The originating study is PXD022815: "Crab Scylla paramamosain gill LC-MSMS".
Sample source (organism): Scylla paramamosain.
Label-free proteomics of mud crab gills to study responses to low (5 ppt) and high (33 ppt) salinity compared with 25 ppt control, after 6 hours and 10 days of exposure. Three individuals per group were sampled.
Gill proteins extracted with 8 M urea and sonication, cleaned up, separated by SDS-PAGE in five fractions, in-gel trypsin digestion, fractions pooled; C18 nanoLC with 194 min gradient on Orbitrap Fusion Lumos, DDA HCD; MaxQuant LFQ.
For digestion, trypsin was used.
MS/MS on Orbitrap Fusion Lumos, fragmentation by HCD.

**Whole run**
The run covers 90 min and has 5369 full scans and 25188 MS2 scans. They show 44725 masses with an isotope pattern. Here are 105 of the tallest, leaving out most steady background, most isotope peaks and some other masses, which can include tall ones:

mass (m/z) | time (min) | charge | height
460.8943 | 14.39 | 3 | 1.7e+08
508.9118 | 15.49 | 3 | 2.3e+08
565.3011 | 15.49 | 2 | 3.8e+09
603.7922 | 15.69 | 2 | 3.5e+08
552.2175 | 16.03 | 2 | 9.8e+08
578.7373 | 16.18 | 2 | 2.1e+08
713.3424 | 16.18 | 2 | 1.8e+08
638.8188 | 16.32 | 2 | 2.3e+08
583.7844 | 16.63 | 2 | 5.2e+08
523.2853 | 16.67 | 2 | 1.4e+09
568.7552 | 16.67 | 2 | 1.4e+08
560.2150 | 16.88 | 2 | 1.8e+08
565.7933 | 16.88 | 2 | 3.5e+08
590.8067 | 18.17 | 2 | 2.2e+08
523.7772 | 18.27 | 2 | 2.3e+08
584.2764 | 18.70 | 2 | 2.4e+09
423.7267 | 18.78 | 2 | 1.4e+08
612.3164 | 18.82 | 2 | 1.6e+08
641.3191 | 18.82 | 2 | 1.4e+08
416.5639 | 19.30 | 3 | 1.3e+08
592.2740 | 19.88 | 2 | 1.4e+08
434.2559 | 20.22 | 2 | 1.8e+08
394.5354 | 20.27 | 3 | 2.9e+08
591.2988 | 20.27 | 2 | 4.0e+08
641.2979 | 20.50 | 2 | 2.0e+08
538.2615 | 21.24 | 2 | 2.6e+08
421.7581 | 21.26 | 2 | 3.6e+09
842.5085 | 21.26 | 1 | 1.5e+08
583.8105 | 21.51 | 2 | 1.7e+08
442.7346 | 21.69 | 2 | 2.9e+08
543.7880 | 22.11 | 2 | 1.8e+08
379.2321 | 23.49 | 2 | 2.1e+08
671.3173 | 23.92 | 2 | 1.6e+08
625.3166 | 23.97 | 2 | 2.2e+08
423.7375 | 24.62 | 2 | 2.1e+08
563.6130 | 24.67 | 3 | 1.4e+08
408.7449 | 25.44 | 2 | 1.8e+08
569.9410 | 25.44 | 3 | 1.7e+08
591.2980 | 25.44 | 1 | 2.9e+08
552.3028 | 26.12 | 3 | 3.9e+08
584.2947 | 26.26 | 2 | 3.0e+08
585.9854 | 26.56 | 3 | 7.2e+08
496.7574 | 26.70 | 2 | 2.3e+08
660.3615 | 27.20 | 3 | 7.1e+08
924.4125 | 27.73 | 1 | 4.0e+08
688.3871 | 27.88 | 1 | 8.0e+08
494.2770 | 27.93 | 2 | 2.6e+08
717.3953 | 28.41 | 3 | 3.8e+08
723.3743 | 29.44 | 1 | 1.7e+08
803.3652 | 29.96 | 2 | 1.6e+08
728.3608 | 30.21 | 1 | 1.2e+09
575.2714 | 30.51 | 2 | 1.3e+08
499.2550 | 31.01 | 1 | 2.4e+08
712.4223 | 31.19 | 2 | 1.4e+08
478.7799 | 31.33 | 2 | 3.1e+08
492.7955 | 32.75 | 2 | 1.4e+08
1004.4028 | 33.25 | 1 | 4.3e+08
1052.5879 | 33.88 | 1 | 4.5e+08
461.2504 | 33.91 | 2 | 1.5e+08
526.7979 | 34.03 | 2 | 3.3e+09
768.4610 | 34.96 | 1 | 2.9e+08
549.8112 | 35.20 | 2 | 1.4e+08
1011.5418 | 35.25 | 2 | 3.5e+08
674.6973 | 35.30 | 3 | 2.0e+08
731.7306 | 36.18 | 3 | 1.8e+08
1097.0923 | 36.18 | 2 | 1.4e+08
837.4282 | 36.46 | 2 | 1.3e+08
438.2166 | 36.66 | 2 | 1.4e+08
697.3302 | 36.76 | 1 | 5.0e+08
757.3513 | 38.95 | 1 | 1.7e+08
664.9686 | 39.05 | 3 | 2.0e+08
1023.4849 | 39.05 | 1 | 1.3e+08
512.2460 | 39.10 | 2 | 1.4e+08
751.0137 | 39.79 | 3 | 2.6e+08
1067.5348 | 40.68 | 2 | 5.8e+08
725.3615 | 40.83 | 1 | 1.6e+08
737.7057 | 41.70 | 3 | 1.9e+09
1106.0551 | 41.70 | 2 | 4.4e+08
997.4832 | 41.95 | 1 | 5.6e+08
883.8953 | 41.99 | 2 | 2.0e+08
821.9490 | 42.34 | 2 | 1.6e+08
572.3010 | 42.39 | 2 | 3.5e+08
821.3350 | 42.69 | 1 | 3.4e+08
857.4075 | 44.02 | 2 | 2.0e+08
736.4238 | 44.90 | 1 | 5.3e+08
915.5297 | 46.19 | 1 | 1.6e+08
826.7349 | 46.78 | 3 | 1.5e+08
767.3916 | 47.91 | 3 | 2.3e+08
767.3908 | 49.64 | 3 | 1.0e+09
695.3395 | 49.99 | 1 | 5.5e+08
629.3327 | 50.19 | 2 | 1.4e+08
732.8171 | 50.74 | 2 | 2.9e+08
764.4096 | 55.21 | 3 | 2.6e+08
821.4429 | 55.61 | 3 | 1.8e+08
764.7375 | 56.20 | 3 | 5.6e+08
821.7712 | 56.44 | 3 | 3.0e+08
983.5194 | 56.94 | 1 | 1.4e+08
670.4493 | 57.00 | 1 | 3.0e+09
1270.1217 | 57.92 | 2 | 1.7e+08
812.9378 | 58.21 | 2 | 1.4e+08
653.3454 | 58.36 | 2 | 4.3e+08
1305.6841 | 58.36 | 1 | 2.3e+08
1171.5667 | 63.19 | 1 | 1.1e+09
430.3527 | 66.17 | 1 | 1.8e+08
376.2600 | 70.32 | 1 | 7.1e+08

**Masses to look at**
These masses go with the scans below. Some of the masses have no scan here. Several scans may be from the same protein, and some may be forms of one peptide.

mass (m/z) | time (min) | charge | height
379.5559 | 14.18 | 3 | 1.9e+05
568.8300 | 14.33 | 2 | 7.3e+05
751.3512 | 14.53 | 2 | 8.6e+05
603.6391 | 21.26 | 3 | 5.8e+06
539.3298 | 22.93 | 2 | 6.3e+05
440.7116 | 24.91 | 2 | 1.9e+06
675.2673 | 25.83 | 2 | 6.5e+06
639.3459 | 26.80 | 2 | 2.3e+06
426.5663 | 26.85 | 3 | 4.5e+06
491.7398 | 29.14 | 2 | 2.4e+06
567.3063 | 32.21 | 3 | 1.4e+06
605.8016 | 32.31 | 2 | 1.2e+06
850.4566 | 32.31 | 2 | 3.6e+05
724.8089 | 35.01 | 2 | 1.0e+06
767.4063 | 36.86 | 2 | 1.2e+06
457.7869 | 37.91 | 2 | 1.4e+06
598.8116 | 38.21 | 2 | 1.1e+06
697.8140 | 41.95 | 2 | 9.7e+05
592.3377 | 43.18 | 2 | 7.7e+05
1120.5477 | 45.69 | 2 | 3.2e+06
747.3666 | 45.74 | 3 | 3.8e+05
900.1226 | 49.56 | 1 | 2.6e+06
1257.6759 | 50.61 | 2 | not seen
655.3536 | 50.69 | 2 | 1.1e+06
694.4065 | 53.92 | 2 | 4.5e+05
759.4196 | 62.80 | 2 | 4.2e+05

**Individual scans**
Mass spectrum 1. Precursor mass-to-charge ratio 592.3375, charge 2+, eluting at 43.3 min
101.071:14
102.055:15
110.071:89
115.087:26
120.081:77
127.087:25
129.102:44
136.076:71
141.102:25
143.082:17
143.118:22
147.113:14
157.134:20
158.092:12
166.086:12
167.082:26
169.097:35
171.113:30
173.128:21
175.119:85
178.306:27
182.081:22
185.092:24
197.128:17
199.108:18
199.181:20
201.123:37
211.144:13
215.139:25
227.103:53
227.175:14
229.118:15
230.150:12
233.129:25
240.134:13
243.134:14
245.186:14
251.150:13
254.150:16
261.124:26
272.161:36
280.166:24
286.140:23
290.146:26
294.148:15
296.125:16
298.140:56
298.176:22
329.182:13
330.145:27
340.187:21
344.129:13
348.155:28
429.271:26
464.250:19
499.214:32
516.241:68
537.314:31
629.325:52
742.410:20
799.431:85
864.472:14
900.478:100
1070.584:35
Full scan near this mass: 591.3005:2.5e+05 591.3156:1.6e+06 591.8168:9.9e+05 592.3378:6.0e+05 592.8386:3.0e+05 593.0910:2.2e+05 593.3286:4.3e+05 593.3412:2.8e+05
Matches:
- IGITGILPEDR (confidence 0.99)
Peak annotations:
101.071:14 unknown
102.055:15 immonium E
110.071:89 unknown
115.087:26 unknown
120.081:77 unknown
127.087:25 unknown
129.102:44 unknown
136.076:71 unknown
141.102:25 unknown
143.082:17 unknown
143.118:22 a2
147.113:14 unknown
157.134:20 unknown
158.092:12 y1-NH3
166.086:12 unknown
167.082:26 unknown
169.097:35 unknown
171.113:30 b2
173.128:21 unknown
175.119:85 y1
178.306:27 unknown
182.081:22 unknown
185.092:24 unknown
197.128:17 unknown
199.108:18 unknown
199.181:20 unknown
201.123:37 unknown
211.144:13 unknown
215.139:25 unknown
227.103:53 unknown
227.175:14 unknown
229.118:15 unknown
230.150:12 unknown
233.129:25 unknown
240.134:13 unknown
243.134:14 unknown
245.186:14 unknown
251.150:13 unknown
254.150:16 internal GIT-H2O
261.124:26 unknown
272.161:36 internal GIT
280.166:24 unknown
286.140:23 unknown
290.146:26 y2
294.148:15 unknown
296.125:16 unknown
298.140:56 unknown
298.176:22 unknown
329.182:13 internal GITG
330.145:27 unknown
340.187:21 internal LPE
344.129:13 unknown
348.155:28 unknown
429.271:26 unknown
464.250:19 unknown
499.214:32 y4-NH3
516.241:68 y4
537.314:31 unknown
629.325:52 y5
742.410:20 y6
799.431:85 y7
864.472:14 unknown
900.478:100 y8
1070.584:35 y10

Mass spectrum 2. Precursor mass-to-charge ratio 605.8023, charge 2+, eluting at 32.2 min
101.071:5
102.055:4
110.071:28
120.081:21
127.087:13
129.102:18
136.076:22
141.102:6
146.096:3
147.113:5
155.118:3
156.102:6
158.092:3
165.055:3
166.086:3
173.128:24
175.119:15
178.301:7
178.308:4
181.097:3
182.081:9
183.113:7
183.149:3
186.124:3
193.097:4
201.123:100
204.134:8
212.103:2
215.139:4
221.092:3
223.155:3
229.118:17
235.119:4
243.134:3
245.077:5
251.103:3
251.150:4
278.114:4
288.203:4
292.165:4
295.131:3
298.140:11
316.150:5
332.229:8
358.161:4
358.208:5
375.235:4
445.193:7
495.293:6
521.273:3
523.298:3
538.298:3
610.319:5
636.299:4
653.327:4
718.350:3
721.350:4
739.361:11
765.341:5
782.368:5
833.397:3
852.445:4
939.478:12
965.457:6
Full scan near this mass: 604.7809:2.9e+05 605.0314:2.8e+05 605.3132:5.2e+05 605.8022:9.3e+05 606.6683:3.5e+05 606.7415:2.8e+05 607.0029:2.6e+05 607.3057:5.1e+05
Matches:
- DISLEDYK(carb)GK (confidence 0.90)
Peak annotations:
101.071:5 unknown
102.055:4 immonium E
110.071:28 unknown
120.081:21 unknown
127.087:13 unknown
129.102:18 y1-H2O
136.076:22 immonium Y
141.102:6 unknown
146.096:3 unknown
147.113:5 y1
155.118:3 unknown
156.102:6 unknown
158.092:3 unknown
165.055:3 unknown
166.086:3 unknown
173.128:24 unknown
175.119:15 unknown
178.301:7 unknown
178.308:4 unknown
181.097:3 unknown
182.081:9 unknown
183.113:7 unknown
183.149:3 unknown
186.124:3 y2-H2O
193.097:4 unknown
201.123:100 a2
204.134:8 y2
212.103:2 unknown
215.139:4 internal LE-CO
221.092:3 unknown
223.155:3 unknown
229.118:17 b2
235.119:4 unknown
243.134:3 internal LE
245.077:5 internal ED
251.103:3 unknown
251.150:4 unknown
278.114:4 unknown
288.203:4 unknown
292.165:4 unknown
295.131:3 unknown
298.140:11 b3-H2O
316.150:5 b3
332.229:8 unknown
358.161:4 internal LED
358.208:5 y3-NH3
375.235:4 y3
445.193:7 internal SLED
495.293:6 unknown
521.273:3 y4-NH3
523.298:3 unknown
538.298:3 y4
610.319:5 unknown
636.299:4 y5-NH3
653.327:4 y5
718.350:3 unknown
721.350:4 unknown
739.361:11 unknown
765.341:5 y6-NH3
782.368:5 y6
833.397:3 unknown
852.445:4 unknown
939.478:12 unknown
965.457:6 y8-NH3

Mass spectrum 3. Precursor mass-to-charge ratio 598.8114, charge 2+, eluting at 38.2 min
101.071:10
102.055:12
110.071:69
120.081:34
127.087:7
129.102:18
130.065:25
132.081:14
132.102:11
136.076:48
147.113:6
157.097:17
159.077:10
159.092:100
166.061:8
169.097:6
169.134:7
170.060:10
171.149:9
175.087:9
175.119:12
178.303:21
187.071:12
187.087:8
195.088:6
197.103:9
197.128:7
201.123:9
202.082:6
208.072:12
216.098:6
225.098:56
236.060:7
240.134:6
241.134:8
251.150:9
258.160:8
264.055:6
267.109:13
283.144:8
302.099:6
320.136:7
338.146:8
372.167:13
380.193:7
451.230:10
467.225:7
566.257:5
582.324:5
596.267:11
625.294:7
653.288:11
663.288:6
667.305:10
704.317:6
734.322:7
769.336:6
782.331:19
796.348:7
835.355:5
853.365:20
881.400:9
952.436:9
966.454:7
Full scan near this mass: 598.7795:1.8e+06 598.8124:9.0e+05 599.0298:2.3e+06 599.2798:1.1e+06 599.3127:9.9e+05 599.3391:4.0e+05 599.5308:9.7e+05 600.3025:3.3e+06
Matches:
- VGETDLHEALL (confidence 0.70)
Peak annotations:
101.071:10 unknown
102.055:12 immonium E
110.071:69 immonium H
120.081:34 unknown
127.087:7 unknown
129.102:18 a2
130.065:25 unknown
132.081:14 unknown
132.102:11 y1
136.076:48 unknown
147.113:6 unknown
157.097:17 b2
159.077:10 unknown
159.092:100 unknown
166.061:8 unknown
169.097:6 unknown
169.134:7 unknown
170.060:10 unknown
171.149:9 unknown
175.087:9 unknown
175.119:12 unknown
178.303:21 unknown
187.071:12 unknown
187.087:8 unknown
195.088:6 unknown
197.103:9 unknown
197.128:7 unknown
201.123:9 unknown
202.082:6 unknown
208.072:12 unknown
216.098:6 unknown
225.098:56 unknown
236.060:7 unknown
240.134:6 unknown
241.134:8 unknown
251.150:9 unknown
258.160:8 unknown
264.055:6 unknown
267.109:13 unknown
283.144:8 unknown
302.099:6 unknown
320.136:7 unknown
338.146:8 unknown
372.167:13 unknown
380.193:7 unknown
451.230:10 unknown
467.225:7 unknown
566.257:5 unknown
582.324:5 y5
596.267:11 unknown
625.294:7 unknown
653.288:11 unknown
663.288:6 unknown
667.305:10 unknown
704.317:6 unknown
734.322:7 unknown
769.336:6 unknown
782.331:19 unknown
796.348:7 unknown
835.355:5 unknown
853.365:20 unknown
881.400:9 b8
952.436:9 b9
966.454:7 unknown

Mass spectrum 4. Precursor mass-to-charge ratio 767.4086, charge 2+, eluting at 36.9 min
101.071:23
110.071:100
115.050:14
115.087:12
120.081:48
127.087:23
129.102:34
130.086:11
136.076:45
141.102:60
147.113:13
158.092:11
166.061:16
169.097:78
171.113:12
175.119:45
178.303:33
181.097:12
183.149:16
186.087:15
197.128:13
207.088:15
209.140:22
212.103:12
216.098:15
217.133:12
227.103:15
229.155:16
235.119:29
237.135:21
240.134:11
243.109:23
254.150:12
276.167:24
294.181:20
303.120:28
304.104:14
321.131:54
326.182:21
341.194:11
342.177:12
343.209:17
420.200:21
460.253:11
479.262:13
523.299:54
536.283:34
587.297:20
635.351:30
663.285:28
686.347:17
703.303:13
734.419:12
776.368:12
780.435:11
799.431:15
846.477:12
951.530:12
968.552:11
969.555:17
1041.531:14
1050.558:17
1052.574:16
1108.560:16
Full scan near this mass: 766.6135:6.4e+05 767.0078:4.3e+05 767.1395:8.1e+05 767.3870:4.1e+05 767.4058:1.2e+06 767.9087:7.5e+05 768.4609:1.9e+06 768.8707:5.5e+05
Matches:
- PAPAFSGTAVVGGQFK (confidence 0.98)
Peak annotations:
101.071:23 immonium Q
110.071:100 unknown
115.050:14 unknown
115.087:12 unknown
120.081:48 immonium F
127.087:23 unknown
129.102:34 y1-H2O
130.086:11 y1-NH3
136.076:45 unknown
141.102:60 a2
147.113:13 y1
158.092:11 unknown
166.061:16 unknown
169.097:78 b2
171.113:12 unknown
175.119:45 unknown
178.303:33 unknown
181.097:12 unknown
183.149:16 unknown
186.087:15 unknown
197.128:13 unknown
207.088:15 unknown
209.140:22 unknown
212.103:12 unknown
216.098:15 unknown
217.133:12 unknown
227.103:15 unknown
229.155:16 unknown
235.119:29 unknown
237.135:21 unknown
240.134:11 internal APA
243.109:23 internal GGQ
254.150:12 unknown
276.167:24 unknown
294.181:20 y2
303.120:28 unknown
304.104:14 unknown
321.131:54 unknown
326.182:21 unknown
341.194:11 unknown
342.177:12 internal VGGQ
343.209:17 unknown
420.200:21 unknown
460.253:11 unknown
479.262:13 y4
523.299:54 unknown
536.283:34 y5
587.297:20 unknown
635.351:30 y6
663.285:28 unknown
686.347:17 unknown
703.303:13 unknown
734.419:12 y7
776.368:12 unknown
780.435:11 unknown
799.431:15 unknown
846.477:12 unknown
951.530:12 unknown
968.552:11 unknown
969.555:17 unknown
1041.531:14 unknown
1050.558:17 y11
1052.574:16 unknown
1108.560:16 unknown

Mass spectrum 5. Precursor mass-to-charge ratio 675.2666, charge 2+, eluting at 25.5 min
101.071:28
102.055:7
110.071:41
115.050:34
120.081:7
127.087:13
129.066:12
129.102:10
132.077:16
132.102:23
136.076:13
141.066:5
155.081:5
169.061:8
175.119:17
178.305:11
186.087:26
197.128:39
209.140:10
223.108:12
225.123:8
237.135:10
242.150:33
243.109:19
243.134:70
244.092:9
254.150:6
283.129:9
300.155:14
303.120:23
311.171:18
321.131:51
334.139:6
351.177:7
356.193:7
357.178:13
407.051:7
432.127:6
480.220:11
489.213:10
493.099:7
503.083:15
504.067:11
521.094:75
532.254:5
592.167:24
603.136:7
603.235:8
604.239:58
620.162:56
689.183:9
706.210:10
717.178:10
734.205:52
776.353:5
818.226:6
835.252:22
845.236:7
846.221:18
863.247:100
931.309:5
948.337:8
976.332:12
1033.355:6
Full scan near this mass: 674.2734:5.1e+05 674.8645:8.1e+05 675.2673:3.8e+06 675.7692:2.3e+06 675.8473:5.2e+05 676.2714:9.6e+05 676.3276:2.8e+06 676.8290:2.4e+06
Matches: unidentified

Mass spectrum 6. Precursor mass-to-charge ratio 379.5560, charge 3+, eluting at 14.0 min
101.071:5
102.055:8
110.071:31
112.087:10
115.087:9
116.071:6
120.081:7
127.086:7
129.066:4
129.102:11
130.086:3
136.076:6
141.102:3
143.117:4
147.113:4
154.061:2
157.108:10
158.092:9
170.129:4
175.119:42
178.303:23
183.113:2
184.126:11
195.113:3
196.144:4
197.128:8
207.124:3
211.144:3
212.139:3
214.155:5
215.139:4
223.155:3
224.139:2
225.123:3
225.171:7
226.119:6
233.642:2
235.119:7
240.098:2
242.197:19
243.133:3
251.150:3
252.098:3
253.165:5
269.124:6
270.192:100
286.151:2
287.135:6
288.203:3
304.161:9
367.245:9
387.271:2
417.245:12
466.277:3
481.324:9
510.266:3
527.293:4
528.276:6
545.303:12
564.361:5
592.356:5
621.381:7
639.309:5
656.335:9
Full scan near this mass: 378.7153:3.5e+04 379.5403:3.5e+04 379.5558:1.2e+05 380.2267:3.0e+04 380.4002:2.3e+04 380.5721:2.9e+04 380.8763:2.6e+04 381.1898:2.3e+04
Matches:
- RLPPQQIER (confidence 0.99)
Peak annotations:
101.071:5 immonium Q
102.055:8 immonium E
110.071:31 unknown
112.087:10 immonium R-NH3
115.087:9 unknown
116.071:6 unknown
120.081:7 unknown
127.086:7 b2-NH3 2+
129.066:4 unknown
129.102:11 unknown
130.086:3 unknown
136.076:6 unknown
141.102:3 unknown
143.117:4 unknown
147.113:4 unknown
154.061:2 unknown
157.108:10 y1-H2O
158.092:9 y1-NH3
170.129:4 unknown
175.119:42 y1
178.303:23 unknown
183.113:2 unknown
184.126:11 b3 2+
195.113:3 internal PP
196.144:4 unknown
197.128:8 unknown
207.124:3 unknown
211.144:3 internal LP
212.139:3 unknown
214.155:5 unknown
215.139:4 internal IE-CO
223.155:3 unknown
224.139:2 b4-NH3 2+
225.123:3 internal IE-H2O
225.171:7 unknown
226.119:6 internal PQ
233.642:2 unknown
235.119:7 unknown
240.098:2 unknown
242.197:19 a2
243.133:3 internal IE
251.150:3 unknown
252.098:3 unknown
253.165:5 b2-NH3
269.124:6 unknown
270.192:100 b2
286.151:2 y2-H2O
287.135:6 y2-NH3
288.203:3 unknown
304.161:9 y2
367.245:9 b3
387.271:2 unknown
417.245:12 y3
466.277:3 unknown
481.324:9 unknown
510.266:3 unknown
527.293:4 y4-H2O
528.276:6 y4-NH3
545.303:12 y4
564.361:5 a5
592.356:5 b5
621.381:7 unknown
639.309:5 unknown
656.335:9 y5-NH3

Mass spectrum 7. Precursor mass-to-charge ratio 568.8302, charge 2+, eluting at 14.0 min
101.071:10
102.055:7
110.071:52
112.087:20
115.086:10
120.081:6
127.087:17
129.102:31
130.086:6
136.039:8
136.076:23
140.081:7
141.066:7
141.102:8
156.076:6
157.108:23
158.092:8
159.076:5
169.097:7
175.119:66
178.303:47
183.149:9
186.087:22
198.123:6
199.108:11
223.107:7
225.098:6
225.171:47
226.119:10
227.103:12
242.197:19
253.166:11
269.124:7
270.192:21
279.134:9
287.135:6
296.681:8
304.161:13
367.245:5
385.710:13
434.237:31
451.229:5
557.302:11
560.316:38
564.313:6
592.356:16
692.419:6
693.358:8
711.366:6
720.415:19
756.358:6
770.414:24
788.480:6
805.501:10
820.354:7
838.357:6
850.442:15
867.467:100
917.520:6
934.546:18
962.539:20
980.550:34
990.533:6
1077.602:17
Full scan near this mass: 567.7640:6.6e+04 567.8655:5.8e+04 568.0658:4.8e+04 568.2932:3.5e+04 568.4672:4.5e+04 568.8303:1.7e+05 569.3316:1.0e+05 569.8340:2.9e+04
The same neutral mass as scan 6, in a different charge state and at about the same time. Shared peaks include that scan's b2, b3, b5, y1 and y2.
Matches:
- RLPPQQIER (confidence 0.99)
Peak annotations:
101.071:10 immonium Q
102.055:7 immonium E
110.071:52 unknown
112.087:20 immonium R-NH3
115.086:10 unknown
120.081:6 unknown
127.087:17 unknown
129.102:31 unknown
130.086:6 unknown
136.039:8 unknown
136.076:23 unknown
140.081:7 unknown
141.066:7 unknown
141.102:8 unknown
156.076:6 unknown
157.108:23 y1-H2O
158.092:8 y1-NH3
159.076:5 unknown
169.097:7 unknown
175.119:66 y1
178.303:47 unknown
183.149:9 unknown
186.087:22 unknown
198.123:6 internal PQ-CO
199.108:11 unknown
223.107:7 unknown
225.098:6 unknown
225.171:47 unknown
226.119:10 internal PQ
227.103:12 unknown
242.197:19 a2
253.166:11 b2-NH3
269.124:7 unknown
270.192:21 b2
279.134:9 unknown
287.135:6 y2-NH3
296.681:8 b5 2+
304.161:13 y2
367.245:5 b3
385.710:13 y6 2+
434.237:31 y7 2+
451.229:5 internal PPQQ
557.302:11 unknown
560.316:38 precursor-NH3 2+
564.313:6 internal PPQQI
592.356:16 b5
692.419:6 a6
693.358:8 internal PPQQIE
711.366:6 unknown
720.415:19 b6
756.358:6 unknown
770.414:24 y6
788.480:6 unknown
805.501:10 unknown
820.354:7 unknown
838.357:6 unknown
850.442:15 y7-NH3
867.467:100 y7
917.520:6 unknown
934.546:18 a8
962.539:20 b8
980.550:34 y8
990.533:6 unknown
1077.602:17 unknown

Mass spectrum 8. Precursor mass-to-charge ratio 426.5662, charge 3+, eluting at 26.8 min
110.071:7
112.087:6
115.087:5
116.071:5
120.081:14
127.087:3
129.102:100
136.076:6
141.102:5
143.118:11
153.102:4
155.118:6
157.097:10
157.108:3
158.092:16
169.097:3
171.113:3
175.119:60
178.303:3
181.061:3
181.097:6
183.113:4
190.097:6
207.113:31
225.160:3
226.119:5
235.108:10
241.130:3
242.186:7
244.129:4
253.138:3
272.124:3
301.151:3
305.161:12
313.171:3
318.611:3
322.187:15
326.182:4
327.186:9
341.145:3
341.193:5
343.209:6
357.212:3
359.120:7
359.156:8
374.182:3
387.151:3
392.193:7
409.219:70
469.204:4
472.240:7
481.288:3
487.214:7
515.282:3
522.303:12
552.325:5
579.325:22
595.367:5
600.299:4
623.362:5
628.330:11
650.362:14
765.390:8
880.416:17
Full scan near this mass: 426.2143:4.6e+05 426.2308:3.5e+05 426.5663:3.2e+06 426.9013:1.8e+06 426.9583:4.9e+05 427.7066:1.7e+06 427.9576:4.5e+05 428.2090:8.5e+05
Matches:
- GVLKDDAGLSFR (confidence 0.99)
Peak annotations:
110.071:7 unknown
112.087:6 immonium R-NH3
115.087:5 unknown
116.071:5 unknown
120.081:14 immonium F
127.087:3 unknown
129.102:100 a2
136.076:6 unknown
141.102:5 unknown
143.118:11 internal GL-CO
153.102:4 unknown
155.118:6 unknown
157.097:10 b2
157.108:3 y1-H2O
158.092:16 y1-NH3
169.097:3 unknown
171.113:3 internal GL
175.119:60 y1
178.303:3 unknown
181.061:3 unknown
181.097:6 unknown
183.113:4 unknown
190.097:6 unknown
207.113:31 internal SF-CO
225.160:3 unknown
226.119:5 unknown
235.108:10 internal SF
241.130:3 unknown
242.186:7 a3
244.129:4 internal KD
253.138:3 unknown
272.124:3 unknown
301.151:3 unknown
305.161:12 y2-NH3
313.171:3 unknown
318.611:3 unknown
322.187:15 y2
326.182:4 unknown
327.186:9 unknown
341.145:3 unknown
341.193:5 unknown
343.209:6 unknown
357.212:3 internal LKD
359.120:7 internal DDAG
359.156:8 internal KDD
374.182:3 unknown
387.151:3 unknown
392.193:7 y3-NH3
409.219:70 y3
469.204:4 unknown
472.240:7 internal LKDD
481.288:3 unknown
487.214:7 unknown
515.282:3 unknown
522.303:12 y4
552.325:5 unknown
579.325:22 y5
595.367:5 unknown
600.299:4 unknown
623.362:5 unknown
628.330:11 b6
650.362:14 y6
765.390:8 y7
880.416:17 y8

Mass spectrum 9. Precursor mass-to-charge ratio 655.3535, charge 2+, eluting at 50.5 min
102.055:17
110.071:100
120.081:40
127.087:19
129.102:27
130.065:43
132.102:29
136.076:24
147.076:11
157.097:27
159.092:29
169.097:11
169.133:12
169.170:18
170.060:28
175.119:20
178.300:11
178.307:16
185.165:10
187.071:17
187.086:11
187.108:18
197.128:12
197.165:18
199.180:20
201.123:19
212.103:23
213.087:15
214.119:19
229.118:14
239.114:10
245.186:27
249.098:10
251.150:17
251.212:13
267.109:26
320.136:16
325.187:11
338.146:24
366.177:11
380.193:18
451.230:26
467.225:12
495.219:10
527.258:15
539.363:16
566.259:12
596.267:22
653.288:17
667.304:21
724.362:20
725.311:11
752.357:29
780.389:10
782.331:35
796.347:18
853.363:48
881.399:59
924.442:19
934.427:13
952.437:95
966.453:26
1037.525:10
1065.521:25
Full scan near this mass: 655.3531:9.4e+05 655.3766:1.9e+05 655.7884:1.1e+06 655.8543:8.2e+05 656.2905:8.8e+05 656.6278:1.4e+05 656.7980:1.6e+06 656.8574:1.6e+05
Matches:
- VGETDLHEALLL (confidence 0.99)
Peak annotations:
102.055:17 immonium E
110.071:100 immonium H
120.081:40 unknown
127.087:19 unknown
129.102:27 a2
130.065:43 unknown
132.102:29 y1
136.076:24 unknown
147.076:11 unknown
157.097:27 b2
159.092:29 unknown
169.097:11 unknown
169.133:12 unknown
169.170:18 unknown
170.060:28 unknown
175.119:20 unknown
178.300:11 unknown
178.307:16 unknown
185.165:10 unknown
187.071:17 unknown
187.086:11 unknown
187.108:18 unknown
197.128:12 unknown
197.165:18 unknown
199.180:20 unknown
201.123:19 unknown
212.103:23 unknown
213.087:15 unknown
214.119:19 unknown
229.118:14 unknown
239.114:10 unknown
245.186:27 y2
249.098:10 unknown
251.150:17 unknown
251.212:13 unknown
267.109:26 unknown
320.136:16 internal HEA-H2O
325.187:11 unknown
338.146:24 internal HEA
366.177:11 internal DLH
380.193:18 internal LHE
451.230:26 internal LHEA
467.225:12 internal TDLH
495.219:10 internal DLHE
527.258:15 unknown
539.363:16 unknown
566.259:12 unknown
596.267:22 unknown
653.288:17 unknown
667.304:21 unknown
724.362:20 a7
725.311:11 unknown
752.357:29 b7
780.389:10 unknown
782.331:35 unknown
796.347:18 unknown
853.363:48 unknown
881.399:59 b8
924.442:19 a9
934.427:13 b9-H2O
952.437:95 b9
966.453:26 unknown
1037.525:10 a10
1065.521:25 b10

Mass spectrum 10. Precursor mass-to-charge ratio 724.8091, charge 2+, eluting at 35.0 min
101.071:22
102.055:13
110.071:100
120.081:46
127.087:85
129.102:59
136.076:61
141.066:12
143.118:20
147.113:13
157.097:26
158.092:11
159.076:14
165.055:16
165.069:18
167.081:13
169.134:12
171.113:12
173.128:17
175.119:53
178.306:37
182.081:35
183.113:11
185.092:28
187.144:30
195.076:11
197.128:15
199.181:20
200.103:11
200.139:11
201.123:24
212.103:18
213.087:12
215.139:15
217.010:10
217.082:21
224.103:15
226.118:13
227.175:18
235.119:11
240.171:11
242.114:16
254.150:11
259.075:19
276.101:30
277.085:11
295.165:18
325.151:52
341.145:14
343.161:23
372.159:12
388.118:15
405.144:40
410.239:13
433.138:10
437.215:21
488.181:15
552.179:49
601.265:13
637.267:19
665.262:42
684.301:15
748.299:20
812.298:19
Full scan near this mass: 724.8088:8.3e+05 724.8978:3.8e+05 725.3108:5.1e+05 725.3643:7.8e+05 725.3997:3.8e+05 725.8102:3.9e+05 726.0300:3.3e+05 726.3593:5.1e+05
Matches: no reliable match

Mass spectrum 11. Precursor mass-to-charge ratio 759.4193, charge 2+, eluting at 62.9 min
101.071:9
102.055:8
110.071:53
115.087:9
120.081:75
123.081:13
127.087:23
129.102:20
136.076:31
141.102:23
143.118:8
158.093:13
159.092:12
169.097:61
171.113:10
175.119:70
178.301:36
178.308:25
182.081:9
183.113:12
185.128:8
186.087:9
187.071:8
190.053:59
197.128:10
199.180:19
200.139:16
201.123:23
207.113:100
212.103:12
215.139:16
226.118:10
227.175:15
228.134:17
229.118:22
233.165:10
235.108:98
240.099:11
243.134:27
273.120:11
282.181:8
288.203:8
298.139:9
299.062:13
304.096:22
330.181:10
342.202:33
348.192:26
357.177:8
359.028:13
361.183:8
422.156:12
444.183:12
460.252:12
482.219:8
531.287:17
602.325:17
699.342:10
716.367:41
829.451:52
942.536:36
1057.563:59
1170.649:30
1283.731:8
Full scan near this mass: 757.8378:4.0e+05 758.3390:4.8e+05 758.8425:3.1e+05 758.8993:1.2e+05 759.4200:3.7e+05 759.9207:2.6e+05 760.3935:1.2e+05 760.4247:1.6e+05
Matches:
- SFLLDILNAAGLDR (confidence 0.99)
Peak annotations:
101.071:9 unknown
102.055:8 unknown
110.071:53 unknown
115.087:9 unknown
120.081:75 immonium F
123.081:13 unknown
127.087:23 unknown
129.102:20 unknown
136.076:31 unknown
141.102:23 unknown
143.118:8 internal GL-CO
158.093:13 y1-NH3
159.092:12 unknown
169.097:61 unknown
171.113:10 internal GL
175.119:70 y1
178.301:36 unknown
178.308:25 unknown
182.081:9 unknown
183.113:12 unknown
185.128:8 unknown
186.087:9 internal NA
187.071:8 unknown
190.053:59 unknown
197.128:10 unknown
199.180:19 internal LL-CO
200.139:16 internal LN-CO
201.123:23 internal LD-CO
207.113:100 a2
212.103:12 unknown
215.139:16 unknown
226.118:10 unknown
227.175:15 internal LL
228.134:17 internal LN
229.118:22 internal LD
233.165:10 unknown
235.108:98 b2
240.099:11 unknown
243.134:27 unknown
273.120:11 y2-NH3
282.181:8 unknown
288.203:8 unknown
298.139:9 unknown
299.062:13 unknown
304.096:22 unknown
330.181:10 b3-H2O
342.202:33 internal LLD
348.192:26 b3
357.177:8 internal AGLD
359.028:13 unknown
361.183:8 unknown
422.156:12 unknown
444.183:12 unknown
460.252:12 y4
482.219:8 unknown
531.287:17 y5
602.325:17 y6
699.342:10 y7-NH3
716.367:41 y7
829.451:52 y8
942.536:36 y9
1057.563:59 y10
1170.649:30 y11
1283.731:8 y12

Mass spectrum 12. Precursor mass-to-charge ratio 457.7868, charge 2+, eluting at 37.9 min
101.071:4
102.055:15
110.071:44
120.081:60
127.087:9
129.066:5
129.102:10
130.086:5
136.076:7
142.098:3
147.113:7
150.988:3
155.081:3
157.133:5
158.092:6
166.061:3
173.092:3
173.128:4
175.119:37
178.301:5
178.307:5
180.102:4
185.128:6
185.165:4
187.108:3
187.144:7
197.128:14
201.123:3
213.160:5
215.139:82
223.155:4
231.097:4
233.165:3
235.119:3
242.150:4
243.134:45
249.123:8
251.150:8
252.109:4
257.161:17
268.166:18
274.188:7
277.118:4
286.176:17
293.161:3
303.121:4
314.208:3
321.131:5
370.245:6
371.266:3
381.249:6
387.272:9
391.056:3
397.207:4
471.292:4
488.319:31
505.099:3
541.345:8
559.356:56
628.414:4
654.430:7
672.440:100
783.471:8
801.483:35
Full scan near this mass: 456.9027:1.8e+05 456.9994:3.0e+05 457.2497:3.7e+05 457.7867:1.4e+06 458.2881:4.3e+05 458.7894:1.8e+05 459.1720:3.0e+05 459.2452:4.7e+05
Matches:
- LELATLVR (confidence 0.99)
Peak annotations:
101.071:4 unknown
102.055:15 immonium E
110.071:44 unknown
120.081:60 unknown
127.087:9 unknown
129.066:5 unknown
129.102:10 unknown
130.086:5 unknown
136.076:7 unknown
142.098:3 unknown
147.113:7 unknown
150.988:3 unknown
155.081:3 internal AT-H2O
157.133:5 internal LA-CO
158.092:6 y1-NH3
166.061:3 unknown
173.092:3 internal AT
173.128:4 unknown
175.119:37 y1
178.301:5 unknown
178.307:5 unknown
180.102:4 unknown
185.128:6 internal LA
185.165:4 internal LV-CO
187.108:3 unknown
187.144:7 unknown
197.128:14 unknown
201.123:3 unknown
213.160:5 internal LV
215.139:82 a2
223.155:4 unknown
231.097:4 unknown
233.165:3 unknown
235.119:3 unknown
242.150:4 unknown
243.134:45 b2
249.123:8 unknown
251.150:8 unknown
252.109:4 unknown
257.161:17 y2-NH3
268.166:18 internal LAT-H2O
274.188:7 y2
277.118:4 unknown
286.176:17 internal LAT
293.161:3 unknown
303.121:4 unknown
314.208:3 internal TLV
321.131:5 unknown
370.245:6 y3-NH3
371.266:3 unknown
381.249:6 unknown
387.272:9 y3
391.056:3 unknown
397.207:4 unknown
471.292:4 y4-NH3
488.319:31 y4
505.099:3 unknown
541.345:8 y5-H2O
559.356:56 y5
628.414:4 unknown
654.430:7 y6-H2O
672.440:100 y6
783.471:8 y7-H2O
801.483:35 y7

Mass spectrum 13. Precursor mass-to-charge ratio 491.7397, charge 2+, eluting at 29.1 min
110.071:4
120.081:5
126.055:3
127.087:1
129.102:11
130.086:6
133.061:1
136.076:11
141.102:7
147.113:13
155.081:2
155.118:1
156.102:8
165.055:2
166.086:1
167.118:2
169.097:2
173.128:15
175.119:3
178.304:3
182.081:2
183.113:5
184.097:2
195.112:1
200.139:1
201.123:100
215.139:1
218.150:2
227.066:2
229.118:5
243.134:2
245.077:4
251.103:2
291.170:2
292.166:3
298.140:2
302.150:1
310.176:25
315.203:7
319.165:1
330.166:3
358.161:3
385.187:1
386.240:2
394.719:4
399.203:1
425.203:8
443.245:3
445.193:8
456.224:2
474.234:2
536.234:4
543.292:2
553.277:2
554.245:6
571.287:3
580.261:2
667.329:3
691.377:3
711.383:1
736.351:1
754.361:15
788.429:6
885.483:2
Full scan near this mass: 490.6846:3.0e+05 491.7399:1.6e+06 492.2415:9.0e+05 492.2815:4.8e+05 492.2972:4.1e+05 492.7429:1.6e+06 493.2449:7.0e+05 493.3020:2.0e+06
Compared with scan 2, this peptide measures about 228.13 Da lighter. Shared peaks include that scan's b2 and y1. Moved by the same mass: that scan's y4 to 310.176 (y2 here), y5 to 425.203 (y3 here), y6 to 554.245 (y4 here).
Matches:
- DISLEDYK (confidence 0.99)
Peak annotations:
110.071:4 unknown
120.081:5 unknown
126.055:3 unknown
127.087:1 unknown
129.102:11 y1-H2O
130.086:6 y1-NH3
133.061:1 unknown
136.076:11 immonium Y
141.102:7 unknown
147.113:13 y1
155.081:2 unknown
155.118:1 unknown
156.102:8 unknown
165.055:2 unknown
166.086:1 unknown
167.118:2 unknown
169.097:2 unknown
173.128:15 unknown
175.119:3 unknown
178.304:3 unknown
182.081:2 unknown
183.113:5 unknown
184.097:2 unknown
195.112:1 unknown
200.139:1 unknown
201.123:100 a2
215.139:1 internal LE-CO
218.150:2 unknown
227.066:2 internal ED-H2O
229.118:5 b2
243.134:2 internal LE
245.077:4 internal ED
251.103:2 unknown
291.170:2 unknown
292.166:3 y2-H2O
298.140:2 b3-H2O
302.150:1 unknown
310.176:25 y2
315.203:7 unknown
319.165:1 unknown
330.166:3 internal SLE
358.161:3 internal LED
385.187:1 unknown
386.240:2 unknown
394.719:4 unknown
399.203:1 unknown
425.203:8 y3
443.245:3 unknown
445.193:8 internal SLED
456.224:2 unknown
474.234:2 unknown
536.234:4 y4-H2O
543.292:2 unknown
553.277:2 unknown
554.245:6 y4
571.287:3 unknown
580.261:2 unknown
667.329:3 y5
691.377:3 unknown
711.383:1 unknown
736.351:1 y6-H2O
754.361:15 y6
788.429:6 unknown
885.483:2 unknown

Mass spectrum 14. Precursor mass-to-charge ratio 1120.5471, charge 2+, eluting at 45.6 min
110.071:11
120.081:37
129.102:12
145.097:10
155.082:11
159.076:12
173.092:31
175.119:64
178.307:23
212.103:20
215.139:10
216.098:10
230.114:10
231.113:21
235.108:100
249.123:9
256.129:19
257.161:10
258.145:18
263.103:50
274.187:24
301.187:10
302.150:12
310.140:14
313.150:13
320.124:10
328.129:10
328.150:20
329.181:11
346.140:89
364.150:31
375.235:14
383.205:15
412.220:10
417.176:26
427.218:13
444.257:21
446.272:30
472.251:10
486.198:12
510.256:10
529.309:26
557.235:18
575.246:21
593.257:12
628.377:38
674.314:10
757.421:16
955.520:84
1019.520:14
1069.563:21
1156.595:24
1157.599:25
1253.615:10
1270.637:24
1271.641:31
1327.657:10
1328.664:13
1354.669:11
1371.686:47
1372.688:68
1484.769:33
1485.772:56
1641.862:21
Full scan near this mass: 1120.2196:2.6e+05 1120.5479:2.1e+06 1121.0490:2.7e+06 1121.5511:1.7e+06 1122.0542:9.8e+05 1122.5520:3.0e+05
Matches:
- DFTATGVITNSNPTEVM(ox)ATVR (confidence 0.90)
Peak annotations:
110.071:11 unknown
120.081:37 immonium F
129.102:12 unknown
145.097:10 unknown
155.082:11 unknown
159.076:12 unknown
173.092:31 unknown
175.119:64 y1
178.307:23 unknown
212.103:20 internal ATG-H2O
215.139:10 unknown
216.098:10 unknown
230.114:10 internal ATG
231.113:21 unknown
235.108:100 a2
249.123:9 unknown
256.129:19 unknown
257.161:10 y2-NH3
258.145:18 internal TGV
263.103:50 b2
274.187:24 y2
301.187:10 unknown
302.150:12 unknown
310.140:14 internal PTE-H2O
313.150:13 internal NPT
320.124:10 unknown
328.129:10 unknown
328.150:20 internal PTE
329.181:11 internal ITN
346.140:89 b3-H2O
364.150:31 b3
375.235:14 y3
383.205:15 unknown
412.220:10 unknown
417.176:26 b4-H2O
427.218:13 internal PTEV
444.257:21 unknown
446.272:30 y4
472.251:10 unknown
486.198:12 unknown
510.256:10 unknown
529.309:26 y5-CH4SO
557.235:18 unknown
575.246:21 b6-H2O
593.257:12 b6
628.377:38 y6-CH4SO
674.314:10 b7-H2O
757.421:16 y7-CH4SO
955.520:84 y9-CH4SO
1019.520:14 y9
1069.563:21 y10-CH4SO
1156.595:24 y11-CH4SO
1157.599:25 y11-CH4SO iso1
1253.615:10 unknown
1270.637:24 y12-CH4SO
1271.641:31 y12-CH4SO iso1
1327.657:10 unknown
1328.664:13 unknown
1354.669:11 unknown
1371.686:47 y13-CH4SO
1372.688:68 y13-CH4SO iso1
1484.769:33 y14-CH4SO
1485.772:56 y14-CH4SO iso1
1641.862:21 unknown

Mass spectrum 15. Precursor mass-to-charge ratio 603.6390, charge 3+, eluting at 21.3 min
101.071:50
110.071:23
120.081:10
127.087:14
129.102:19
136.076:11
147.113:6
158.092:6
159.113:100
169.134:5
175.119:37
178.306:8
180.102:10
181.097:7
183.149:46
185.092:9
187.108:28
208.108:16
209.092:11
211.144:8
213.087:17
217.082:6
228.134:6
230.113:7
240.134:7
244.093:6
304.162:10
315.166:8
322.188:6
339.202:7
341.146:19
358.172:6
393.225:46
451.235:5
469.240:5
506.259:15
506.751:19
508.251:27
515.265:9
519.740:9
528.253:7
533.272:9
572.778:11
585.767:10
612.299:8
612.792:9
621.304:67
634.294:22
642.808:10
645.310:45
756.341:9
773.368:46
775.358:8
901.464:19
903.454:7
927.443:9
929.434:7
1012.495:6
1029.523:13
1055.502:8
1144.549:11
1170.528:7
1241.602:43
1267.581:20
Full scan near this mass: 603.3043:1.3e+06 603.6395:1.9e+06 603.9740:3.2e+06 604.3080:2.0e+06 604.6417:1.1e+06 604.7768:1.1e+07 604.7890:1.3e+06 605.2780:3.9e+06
Matches: not identified

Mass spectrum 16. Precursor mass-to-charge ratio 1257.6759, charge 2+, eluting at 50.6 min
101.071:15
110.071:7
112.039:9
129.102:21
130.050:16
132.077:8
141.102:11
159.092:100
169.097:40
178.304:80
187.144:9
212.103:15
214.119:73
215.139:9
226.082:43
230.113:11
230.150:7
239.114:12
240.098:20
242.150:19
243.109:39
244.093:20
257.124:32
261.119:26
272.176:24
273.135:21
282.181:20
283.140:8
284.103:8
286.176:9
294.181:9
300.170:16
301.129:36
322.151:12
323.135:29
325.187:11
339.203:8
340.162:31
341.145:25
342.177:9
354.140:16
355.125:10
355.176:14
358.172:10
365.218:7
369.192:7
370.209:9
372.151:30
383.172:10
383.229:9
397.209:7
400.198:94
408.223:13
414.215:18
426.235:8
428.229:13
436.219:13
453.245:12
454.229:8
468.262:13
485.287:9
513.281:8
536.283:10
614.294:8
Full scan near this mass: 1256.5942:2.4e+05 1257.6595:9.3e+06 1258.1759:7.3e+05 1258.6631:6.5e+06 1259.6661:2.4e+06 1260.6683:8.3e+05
Matches: no reliable match

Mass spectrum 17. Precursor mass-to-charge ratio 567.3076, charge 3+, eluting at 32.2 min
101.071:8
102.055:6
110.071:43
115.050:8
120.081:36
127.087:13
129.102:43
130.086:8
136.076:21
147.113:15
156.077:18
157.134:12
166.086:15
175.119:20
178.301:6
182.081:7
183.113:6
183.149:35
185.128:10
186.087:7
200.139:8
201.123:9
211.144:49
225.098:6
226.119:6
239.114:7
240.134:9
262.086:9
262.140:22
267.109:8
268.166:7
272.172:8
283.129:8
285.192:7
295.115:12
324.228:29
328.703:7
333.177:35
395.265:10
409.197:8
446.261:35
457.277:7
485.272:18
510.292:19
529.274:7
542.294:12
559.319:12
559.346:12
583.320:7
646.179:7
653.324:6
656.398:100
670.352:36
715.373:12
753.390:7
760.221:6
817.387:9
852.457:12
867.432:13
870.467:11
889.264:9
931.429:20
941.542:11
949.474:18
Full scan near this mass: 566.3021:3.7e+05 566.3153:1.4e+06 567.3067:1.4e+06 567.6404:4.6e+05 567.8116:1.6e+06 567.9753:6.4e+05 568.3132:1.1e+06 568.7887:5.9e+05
Matches:
- KEGGLGQM(ox)NIPLLADK (confidence 0.99)
Peak annotations:
101.071:8 immonium Q
102.055:6 immonium E
110.071:43 unknown
115.050:8 unknown
120.081:36 unknown
127.087:13 unknown
129.102:43 y1-H2O
130.086:8 y1-NH3
136.076:21 unknown
147.113:15 y1
156.077:18 unknown
157.134:12 unknown
166.086:15 unknown
175.119:20 unknown
178.301:6 unknown
182.081:7 unknown
183.113:6 unknown
183.149:35 unknown
185.128:10 unknown
186.087:7 unknown
200.139:8 unknown
201.123:9 unknown
211.144:49 unknown
225.098:6 unknown
226.119:6 unknown
239.114:7 unknown
240.134:9 b2-H2O
262.086:9 unknown
262.140:22 y2
267.109:8 unknown
268.166:7 unknown
272.172:8 unknown
283.129:8 unknown
285.192:7 unknown
295.115:12 unknown
324.228:29 internal IPL
328.703:7 y6 2+
333.177:35 y3
395.265:10 internal PLLA
409.197:8 b8 2+
446.261:35 y4
457.277:7 a5
485.272:18 b5
510.292:19 internal PLLAD
529.274:7 unknown
542.294:12 b6
559.319:12 unknown
559.346:12 y5
583.320:7 unknown
646.179:7 unknown
653.324:6 b7-NH3
656.398:100 y6
670.352:36 b7
715.373:12 unknown
753.390:7 b8-CH4SO
760.221:6 unknown
817.387:9 b8
852.457:12 unknown
867.432:13 b9-CH4SO
870.467:11 unknown
889.264:9 unknown
931.429:20 b9
941.542:11 unknown
949.474:18 unknown

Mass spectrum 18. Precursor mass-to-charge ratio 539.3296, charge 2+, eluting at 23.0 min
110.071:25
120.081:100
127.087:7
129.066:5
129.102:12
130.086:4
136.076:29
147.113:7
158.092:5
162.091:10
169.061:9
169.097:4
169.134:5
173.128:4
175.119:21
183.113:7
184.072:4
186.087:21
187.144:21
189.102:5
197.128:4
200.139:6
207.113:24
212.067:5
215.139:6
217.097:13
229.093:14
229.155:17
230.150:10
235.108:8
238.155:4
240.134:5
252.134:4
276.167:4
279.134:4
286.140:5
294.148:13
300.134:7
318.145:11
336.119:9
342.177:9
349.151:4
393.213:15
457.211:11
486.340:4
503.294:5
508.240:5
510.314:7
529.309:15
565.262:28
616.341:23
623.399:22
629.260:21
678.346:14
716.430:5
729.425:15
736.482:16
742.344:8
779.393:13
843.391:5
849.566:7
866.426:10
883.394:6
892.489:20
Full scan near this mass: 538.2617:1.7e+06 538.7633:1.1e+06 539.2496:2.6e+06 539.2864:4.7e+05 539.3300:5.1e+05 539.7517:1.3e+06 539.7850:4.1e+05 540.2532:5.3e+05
Matches:
- NNLIIVVHR (confidence 0.99)
Peak annotations:
110.071:25 immonium H
120.081:100 unknown
127.087:7 unknown
129.066:5 unknown
129.102:12 unknown
130.086:4 unknown
136.076:29 unknown
147.113:7 unknown
158.092:5 y1-NH3
162.091:10 unknown
169.061:9 unknown
169.097:4 unknown
169.134:5 unknown
173.128:4 unknown
175.119:21 y1
183.113:7 unknown
184.072:4 unknown
186.087:21 unknown
187.144:21 unknown
189.102:5 unknown
197.128:4 unknown
200.139:6 unknown
207.113:24 unknown
212.067:5 b2-NH3
215.139:6 unknown
217.097:13 unknown
229.093:14 b2
229.155:17 unknown
230.150:10 unknown
235.108:8 unknown
238.155:4 unknown
240.134:5 unknown
252.134:4 unknown
276.167:4 unknown
279.134:4 unknown
286.140:5 unknown
294.148:13 unknown
300.134:7 unknown
318.145:11 unknown
336.119:9 unknown
342.177:9 b3
349.151:4 unknown
393.213:15 unknown
457.211:11 unknown
486.340:4 unknown
503.294:5 unknown
508.240:5 unknown
510.314:7 y4
529.309:15 unknown
565.262:28 unknown
616.341:23 unknown
623.399:22 y5
629.260:21 unknown
678.346:14 unknown
716.430:5 unknown
729.425:15 unknown
736.482:16 y6
742.344:8 unknown
779.393:13 unknown
843.391:5 unknown
849.566:7 y7
866.426:10 unknown
883.394:6 unknown
892.489:20 unknown

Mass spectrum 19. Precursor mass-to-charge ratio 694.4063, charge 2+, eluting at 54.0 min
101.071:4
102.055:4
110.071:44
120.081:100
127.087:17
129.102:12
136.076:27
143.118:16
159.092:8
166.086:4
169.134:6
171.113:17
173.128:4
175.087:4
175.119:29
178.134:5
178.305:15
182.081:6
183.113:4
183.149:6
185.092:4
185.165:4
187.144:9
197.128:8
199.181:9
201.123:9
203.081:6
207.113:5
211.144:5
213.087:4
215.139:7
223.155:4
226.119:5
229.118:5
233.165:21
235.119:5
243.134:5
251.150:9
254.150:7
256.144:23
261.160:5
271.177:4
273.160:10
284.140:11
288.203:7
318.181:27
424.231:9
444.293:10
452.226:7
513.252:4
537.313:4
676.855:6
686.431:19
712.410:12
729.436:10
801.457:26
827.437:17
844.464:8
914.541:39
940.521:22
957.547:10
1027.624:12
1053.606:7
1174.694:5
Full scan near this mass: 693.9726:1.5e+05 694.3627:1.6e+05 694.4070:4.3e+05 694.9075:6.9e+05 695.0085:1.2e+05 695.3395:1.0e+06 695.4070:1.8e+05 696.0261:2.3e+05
Matches:
- GLFIIDNK(carb)GVLR (confidence 0.85)
Peak annotations:
101.071:4 unknown
102.055:4 unknown
110.071:44 unknown
120.081:100 immonium F
127.087:17 unknown
129.102:12 unknown
136.076:27 unknown
143.118:16 a2
159.092:8 unknown
166.086:4 unknown
169.134:6 unknown
171.113:17 b2
173.128:4 unknown
175.087:4 unknown
175.119:29 y1
178.134:5 unknown
178.305:15 unknown
182.081:6 unknown
183.113:4 unknown
183.149:6 unknown
185.092:4 unknown
185.165:4 unknown
187.144:9 unknown
197.128:8 unknown
199.181:9 unknown
201.123:9 unknown
203.081:6 unknown
207.113:5 unknown
211.144:5 unknown
213.087:4 unknown
215.139:7 unknown
223.155:4 unknown
226.119:5 unknown
229.118:5 unknown
233.165:21 unknown
235.119:5 unknown
243.134:5 unknown
251.150:9 unknown
254.150:7 unknown
256.144:23 unknown
261.160:5 unknown
271.177:4 y2-NH3
273.160:10 unknown
284.140:11 unknown
288.203:7 y2
318.181:27 b3
424.231:9 unknown
444.293:10 y4
452.226:7 unknown
513.252:4 unknown
537.313:4 unknown
676.855:6 unknown
686.431:19 unknown
712.410:12 y6-NH3
729.436:10 y6
801.457:26 unknown
827.437:17 y7-NH3
844.464:8 y7
914.541:39 unknown
940.521:22 y8-NH3
957.547:10 y8
1027.624:12 unknown
1053.606:7 y9-NH3
1174.694:5 unknown

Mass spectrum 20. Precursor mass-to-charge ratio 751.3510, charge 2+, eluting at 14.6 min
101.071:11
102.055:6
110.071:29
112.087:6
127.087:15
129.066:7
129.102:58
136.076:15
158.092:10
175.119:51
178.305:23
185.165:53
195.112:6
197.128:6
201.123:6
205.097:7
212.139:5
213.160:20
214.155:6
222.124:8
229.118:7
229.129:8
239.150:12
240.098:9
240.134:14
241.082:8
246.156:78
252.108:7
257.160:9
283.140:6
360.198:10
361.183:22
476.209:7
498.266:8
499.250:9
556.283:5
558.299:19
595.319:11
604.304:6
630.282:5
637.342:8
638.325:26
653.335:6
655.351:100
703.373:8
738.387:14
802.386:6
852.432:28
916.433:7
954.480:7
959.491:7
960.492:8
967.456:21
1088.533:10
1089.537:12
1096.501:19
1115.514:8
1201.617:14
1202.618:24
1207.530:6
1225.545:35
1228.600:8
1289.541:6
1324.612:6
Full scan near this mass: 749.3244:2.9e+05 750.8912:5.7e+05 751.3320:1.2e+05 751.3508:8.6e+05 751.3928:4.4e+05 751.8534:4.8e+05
Matches:
- IVEEDNM(ox)PPTGQR (confidence 0.99)
Peak annotations:
101.071:11 immonium Q
102.055:6 immonium E
110.071:29 unknown
112.087:6 immonium R-NH3
127.087:15 unknown
129.066:7 unknown
129.102:58 unknown
136.076:15 unknown
158.092:10 y1-NH3
175.119:51 y1
178.305:23 unknown
185.165:53 a2
195.112:6 unknown
197.128:6 unknown
201.123:6 unknown
205.097:7 unknown
212.139:5 unknown
213.160:20 b2
214.155:6 unknown
222.124:8 unknown
229.118:7 unknown
229.129:8 unknown
239.150:12 unknown
240.098:9 unknown
240.134:14 unknown
241.082:8 unknown
246.156:78 unknown
252.108:7 unknown
257.160:9 unknown
283.140:6 unknown
360.198:10 y3
361.183:22 unknown
476.209:7 unknown
498.266:8 unknown
499.250:9 unknown
556.283:5 unknown
558.299:19 y5
595.319:11 unknown
604.304:6 unknown
630.282:5 unknown
637.342:8 y6-H2O
638.325:26 y6-NH3
653.335:6 unknown
655.351:100 y6
703.373:8 unknown
738.387:14 y7-CH4SO
802.386:6 y7
852.432:28 y8-CH4SO
916.433:7 y8
954.480:7 unknown
959.491:7 unknown
960.492:8 unknown
967.456:21 y9-CH4SO
1088.533:10 unknown
1089.537:12 unknown
1096.501:19 y10-CH4SO
1115.514:8 unknown
1201.617:14 unknown
1202.618:24 unknown
1207.530:6 unknown
1225.545:35 y11-CH4SO
1228.600:8 unknown
1289.541:6 y11
1324.612:6 y12-CH4SO

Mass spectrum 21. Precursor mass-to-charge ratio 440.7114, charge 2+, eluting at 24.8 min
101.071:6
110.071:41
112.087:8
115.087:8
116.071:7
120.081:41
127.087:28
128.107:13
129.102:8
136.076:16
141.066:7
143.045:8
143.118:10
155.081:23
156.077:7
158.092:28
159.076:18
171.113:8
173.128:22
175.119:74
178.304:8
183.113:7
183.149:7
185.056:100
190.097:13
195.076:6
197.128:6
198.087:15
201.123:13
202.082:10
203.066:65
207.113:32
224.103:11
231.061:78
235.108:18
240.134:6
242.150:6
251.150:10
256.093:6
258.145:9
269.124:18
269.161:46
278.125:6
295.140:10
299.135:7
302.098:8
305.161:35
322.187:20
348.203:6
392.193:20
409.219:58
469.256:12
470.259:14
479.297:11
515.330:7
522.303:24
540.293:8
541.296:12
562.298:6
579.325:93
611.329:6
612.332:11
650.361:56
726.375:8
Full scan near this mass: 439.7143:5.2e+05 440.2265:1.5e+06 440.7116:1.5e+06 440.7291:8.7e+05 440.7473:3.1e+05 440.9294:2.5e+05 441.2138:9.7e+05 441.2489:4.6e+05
Against scan 8, this peptide measures about 397.27 Da lighter. The peaks in common include that scan's y1, y2, y3, y4, y5 and y6. Moved by the same mass: that scan's b6 to 231.061 (b2 here).
Matches:
- DDAGLSFR (confidence 0.99)
Peak annotations:
101.071:6 unknown
110.071:41 unknown
112.087:8 immonium R-NH3
115.087:8 unknown
116.071:7 unknown
120.081:41 immonium F
127.087:28 unknown
128.107:13 unknown
129.102:8 unknown
136.076:16 unknown
141.066:7 unknown
143.045:8 unknown
143.118:10 internal GL-CO
155.081:23 unknown
156.077:7 unknown
158.092:28 y1-NH3
159.076:18 unknown
171.113:8 internal GL
173.128:22 internal LS-CO
175.119:74 y1
178.304:8 unknown
183.113:7 internal LS-H2O
183.149:7 unknown
185.056:100 unknown
190.097:13 unknown
195.076:6 unknown
197.128:6 unknown
198.087:15 unknown
201.123:13 internal LS
202.082:10 unknown
203.066:65 a2
207.113:32 internal SF-CO
224.103:11 unknown
231.061:78 b2
235.108:18 internal SF
240.134:6 internal GLS-H2O
242.150:6 internal AGL
251.150:10 unknown
256.093:6 unknown
258.145:9 internal GLS
269.124:18 unknown
269.161:46 unknown
278.125:6 unknown
295.140:10 unknown
299.135:7 unknown
302.098:8 b3
305.161:35 y2-NH3
322.187:20 y2
348.203:6 unknown
392.193:20 y3-NH3
409.219:58 y3
469.256:12 unknown
470.259:14 unknown
479.297:11 unknown
515.330:7 unknown
522.303:24 y4
540.293:8 unknown
541.296:12 unknown
562.298:6 y5-NH3
579.325:93 y5
611.329:6 unknown
612.332:11 unknown
650.361:56 y6
726.375:8 unknown

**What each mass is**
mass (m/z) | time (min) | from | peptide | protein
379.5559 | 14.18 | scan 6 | RLPPQQIER | F-actin-capping protein subunit beta (A0AAW0THQ6)
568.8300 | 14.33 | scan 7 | RLPPQQIER | F-actin-capping protein subunit beta (A0AAW0THQ6)
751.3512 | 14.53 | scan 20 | IVEEDNM(ox)PPTGQR | RNA helicase (A0AAW0SWR5)
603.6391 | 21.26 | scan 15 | unknown | -
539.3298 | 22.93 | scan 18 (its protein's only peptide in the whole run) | NNLIIVVHR | Uncharacterized protein (A0AAW0TC78) (rests on one peptide)
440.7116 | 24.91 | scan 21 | DDAGLSFR | thioredoxin-dependent peroxiredoxin (C1KC72)
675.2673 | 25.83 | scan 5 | unknown | -
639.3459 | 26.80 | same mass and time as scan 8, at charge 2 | GVLKDDAGLSFR | thioredoxin-dependent peroxiredoxin (C1KC72)
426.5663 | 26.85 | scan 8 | GVLKDDAGLSFR | thioredoxin-dependent peroxiredoxin (C1KC72)
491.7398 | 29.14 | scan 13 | DISLEDYK | thioredoxin-dependent peroxiredoxin (C1KC72)
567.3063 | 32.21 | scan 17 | KEGGLGQM(ox)NIPLLADK | thioredoxin-dependent peroxiredoxin (C1KC72)
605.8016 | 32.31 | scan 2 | DISLEDYK(carb)GK | thioredoxin-dependent peroxiredoxin (C1KC72)
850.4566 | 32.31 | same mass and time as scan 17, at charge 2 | KEGGLGQM(ox)NIPLLADK | thioredoxin-dependent peroxiredoxin (C1KC72)
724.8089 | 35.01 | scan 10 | unknown | -
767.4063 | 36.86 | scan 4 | PAPAFSGTAVVGGQFK | thioredoxin-dependent peroxiredoxin (C1KC72)
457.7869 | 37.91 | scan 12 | LELATLVR | Proteasome subunit alpha type (A0AAW0SXV0)
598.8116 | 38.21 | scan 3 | VGETDLHEALL (uncertain) | Proteasome subunit alpha type (A0AAW0SXV0), if the peptide is right
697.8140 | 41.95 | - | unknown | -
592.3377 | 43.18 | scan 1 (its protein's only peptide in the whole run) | IGITGILPEDR | Uncharacterized protein (A0AAW0UAX8) (rests on one peptide)
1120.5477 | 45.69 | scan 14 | DFTATGVITNSNPTEVM(ox)ATVR | Tyrosinase copper-binding domain-containing protein (A0AAW0T3R8)
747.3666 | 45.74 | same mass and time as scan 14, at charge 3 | DFTATGVITNSNPTEVM(ox)ATVR | Tyrosinase copper-binding domain-containing protein (A0AAW0T3R8)
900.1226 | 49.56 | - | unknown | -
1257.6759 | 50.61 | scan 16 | unknown | -
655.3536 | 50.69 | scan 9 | VGETDLHEALLL | Proteasome subunit alpha type (A0AAW0SXV0)
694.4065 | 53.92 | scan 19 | GLFIIDNK(carb)GVLR | thioredoxin-dependent peroxiredoxin (A0AAW0U164)
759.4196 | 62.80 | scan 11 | SFLLDILNAAGLDR | RNA helicase (A0AAW0SWR5)

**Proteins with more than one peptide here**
- Scans 2, 4, 8, 13, 17 and 21: 6 peptides of thioredoxin-dependent peroxiredoxin (O3P69_005611, C1KC72). These scans cover residues 11-36, 92-107 and 116-127 of its 198 residues.
- Scans 9 and 12: 2 peptides of Proteasome subunit alpha type (O3P69_016570, A0AAW0SXV0). These scans cover residues 181-192 and 211-218 of its 262 residues. Scan 3 may belong here too.
- Scans 11 and 20: 2 peptides of RNA helicase (O3P69_019169, A0AAW0SWR5). These scans cover residues 424-436 and 489-502 of its 742 residues.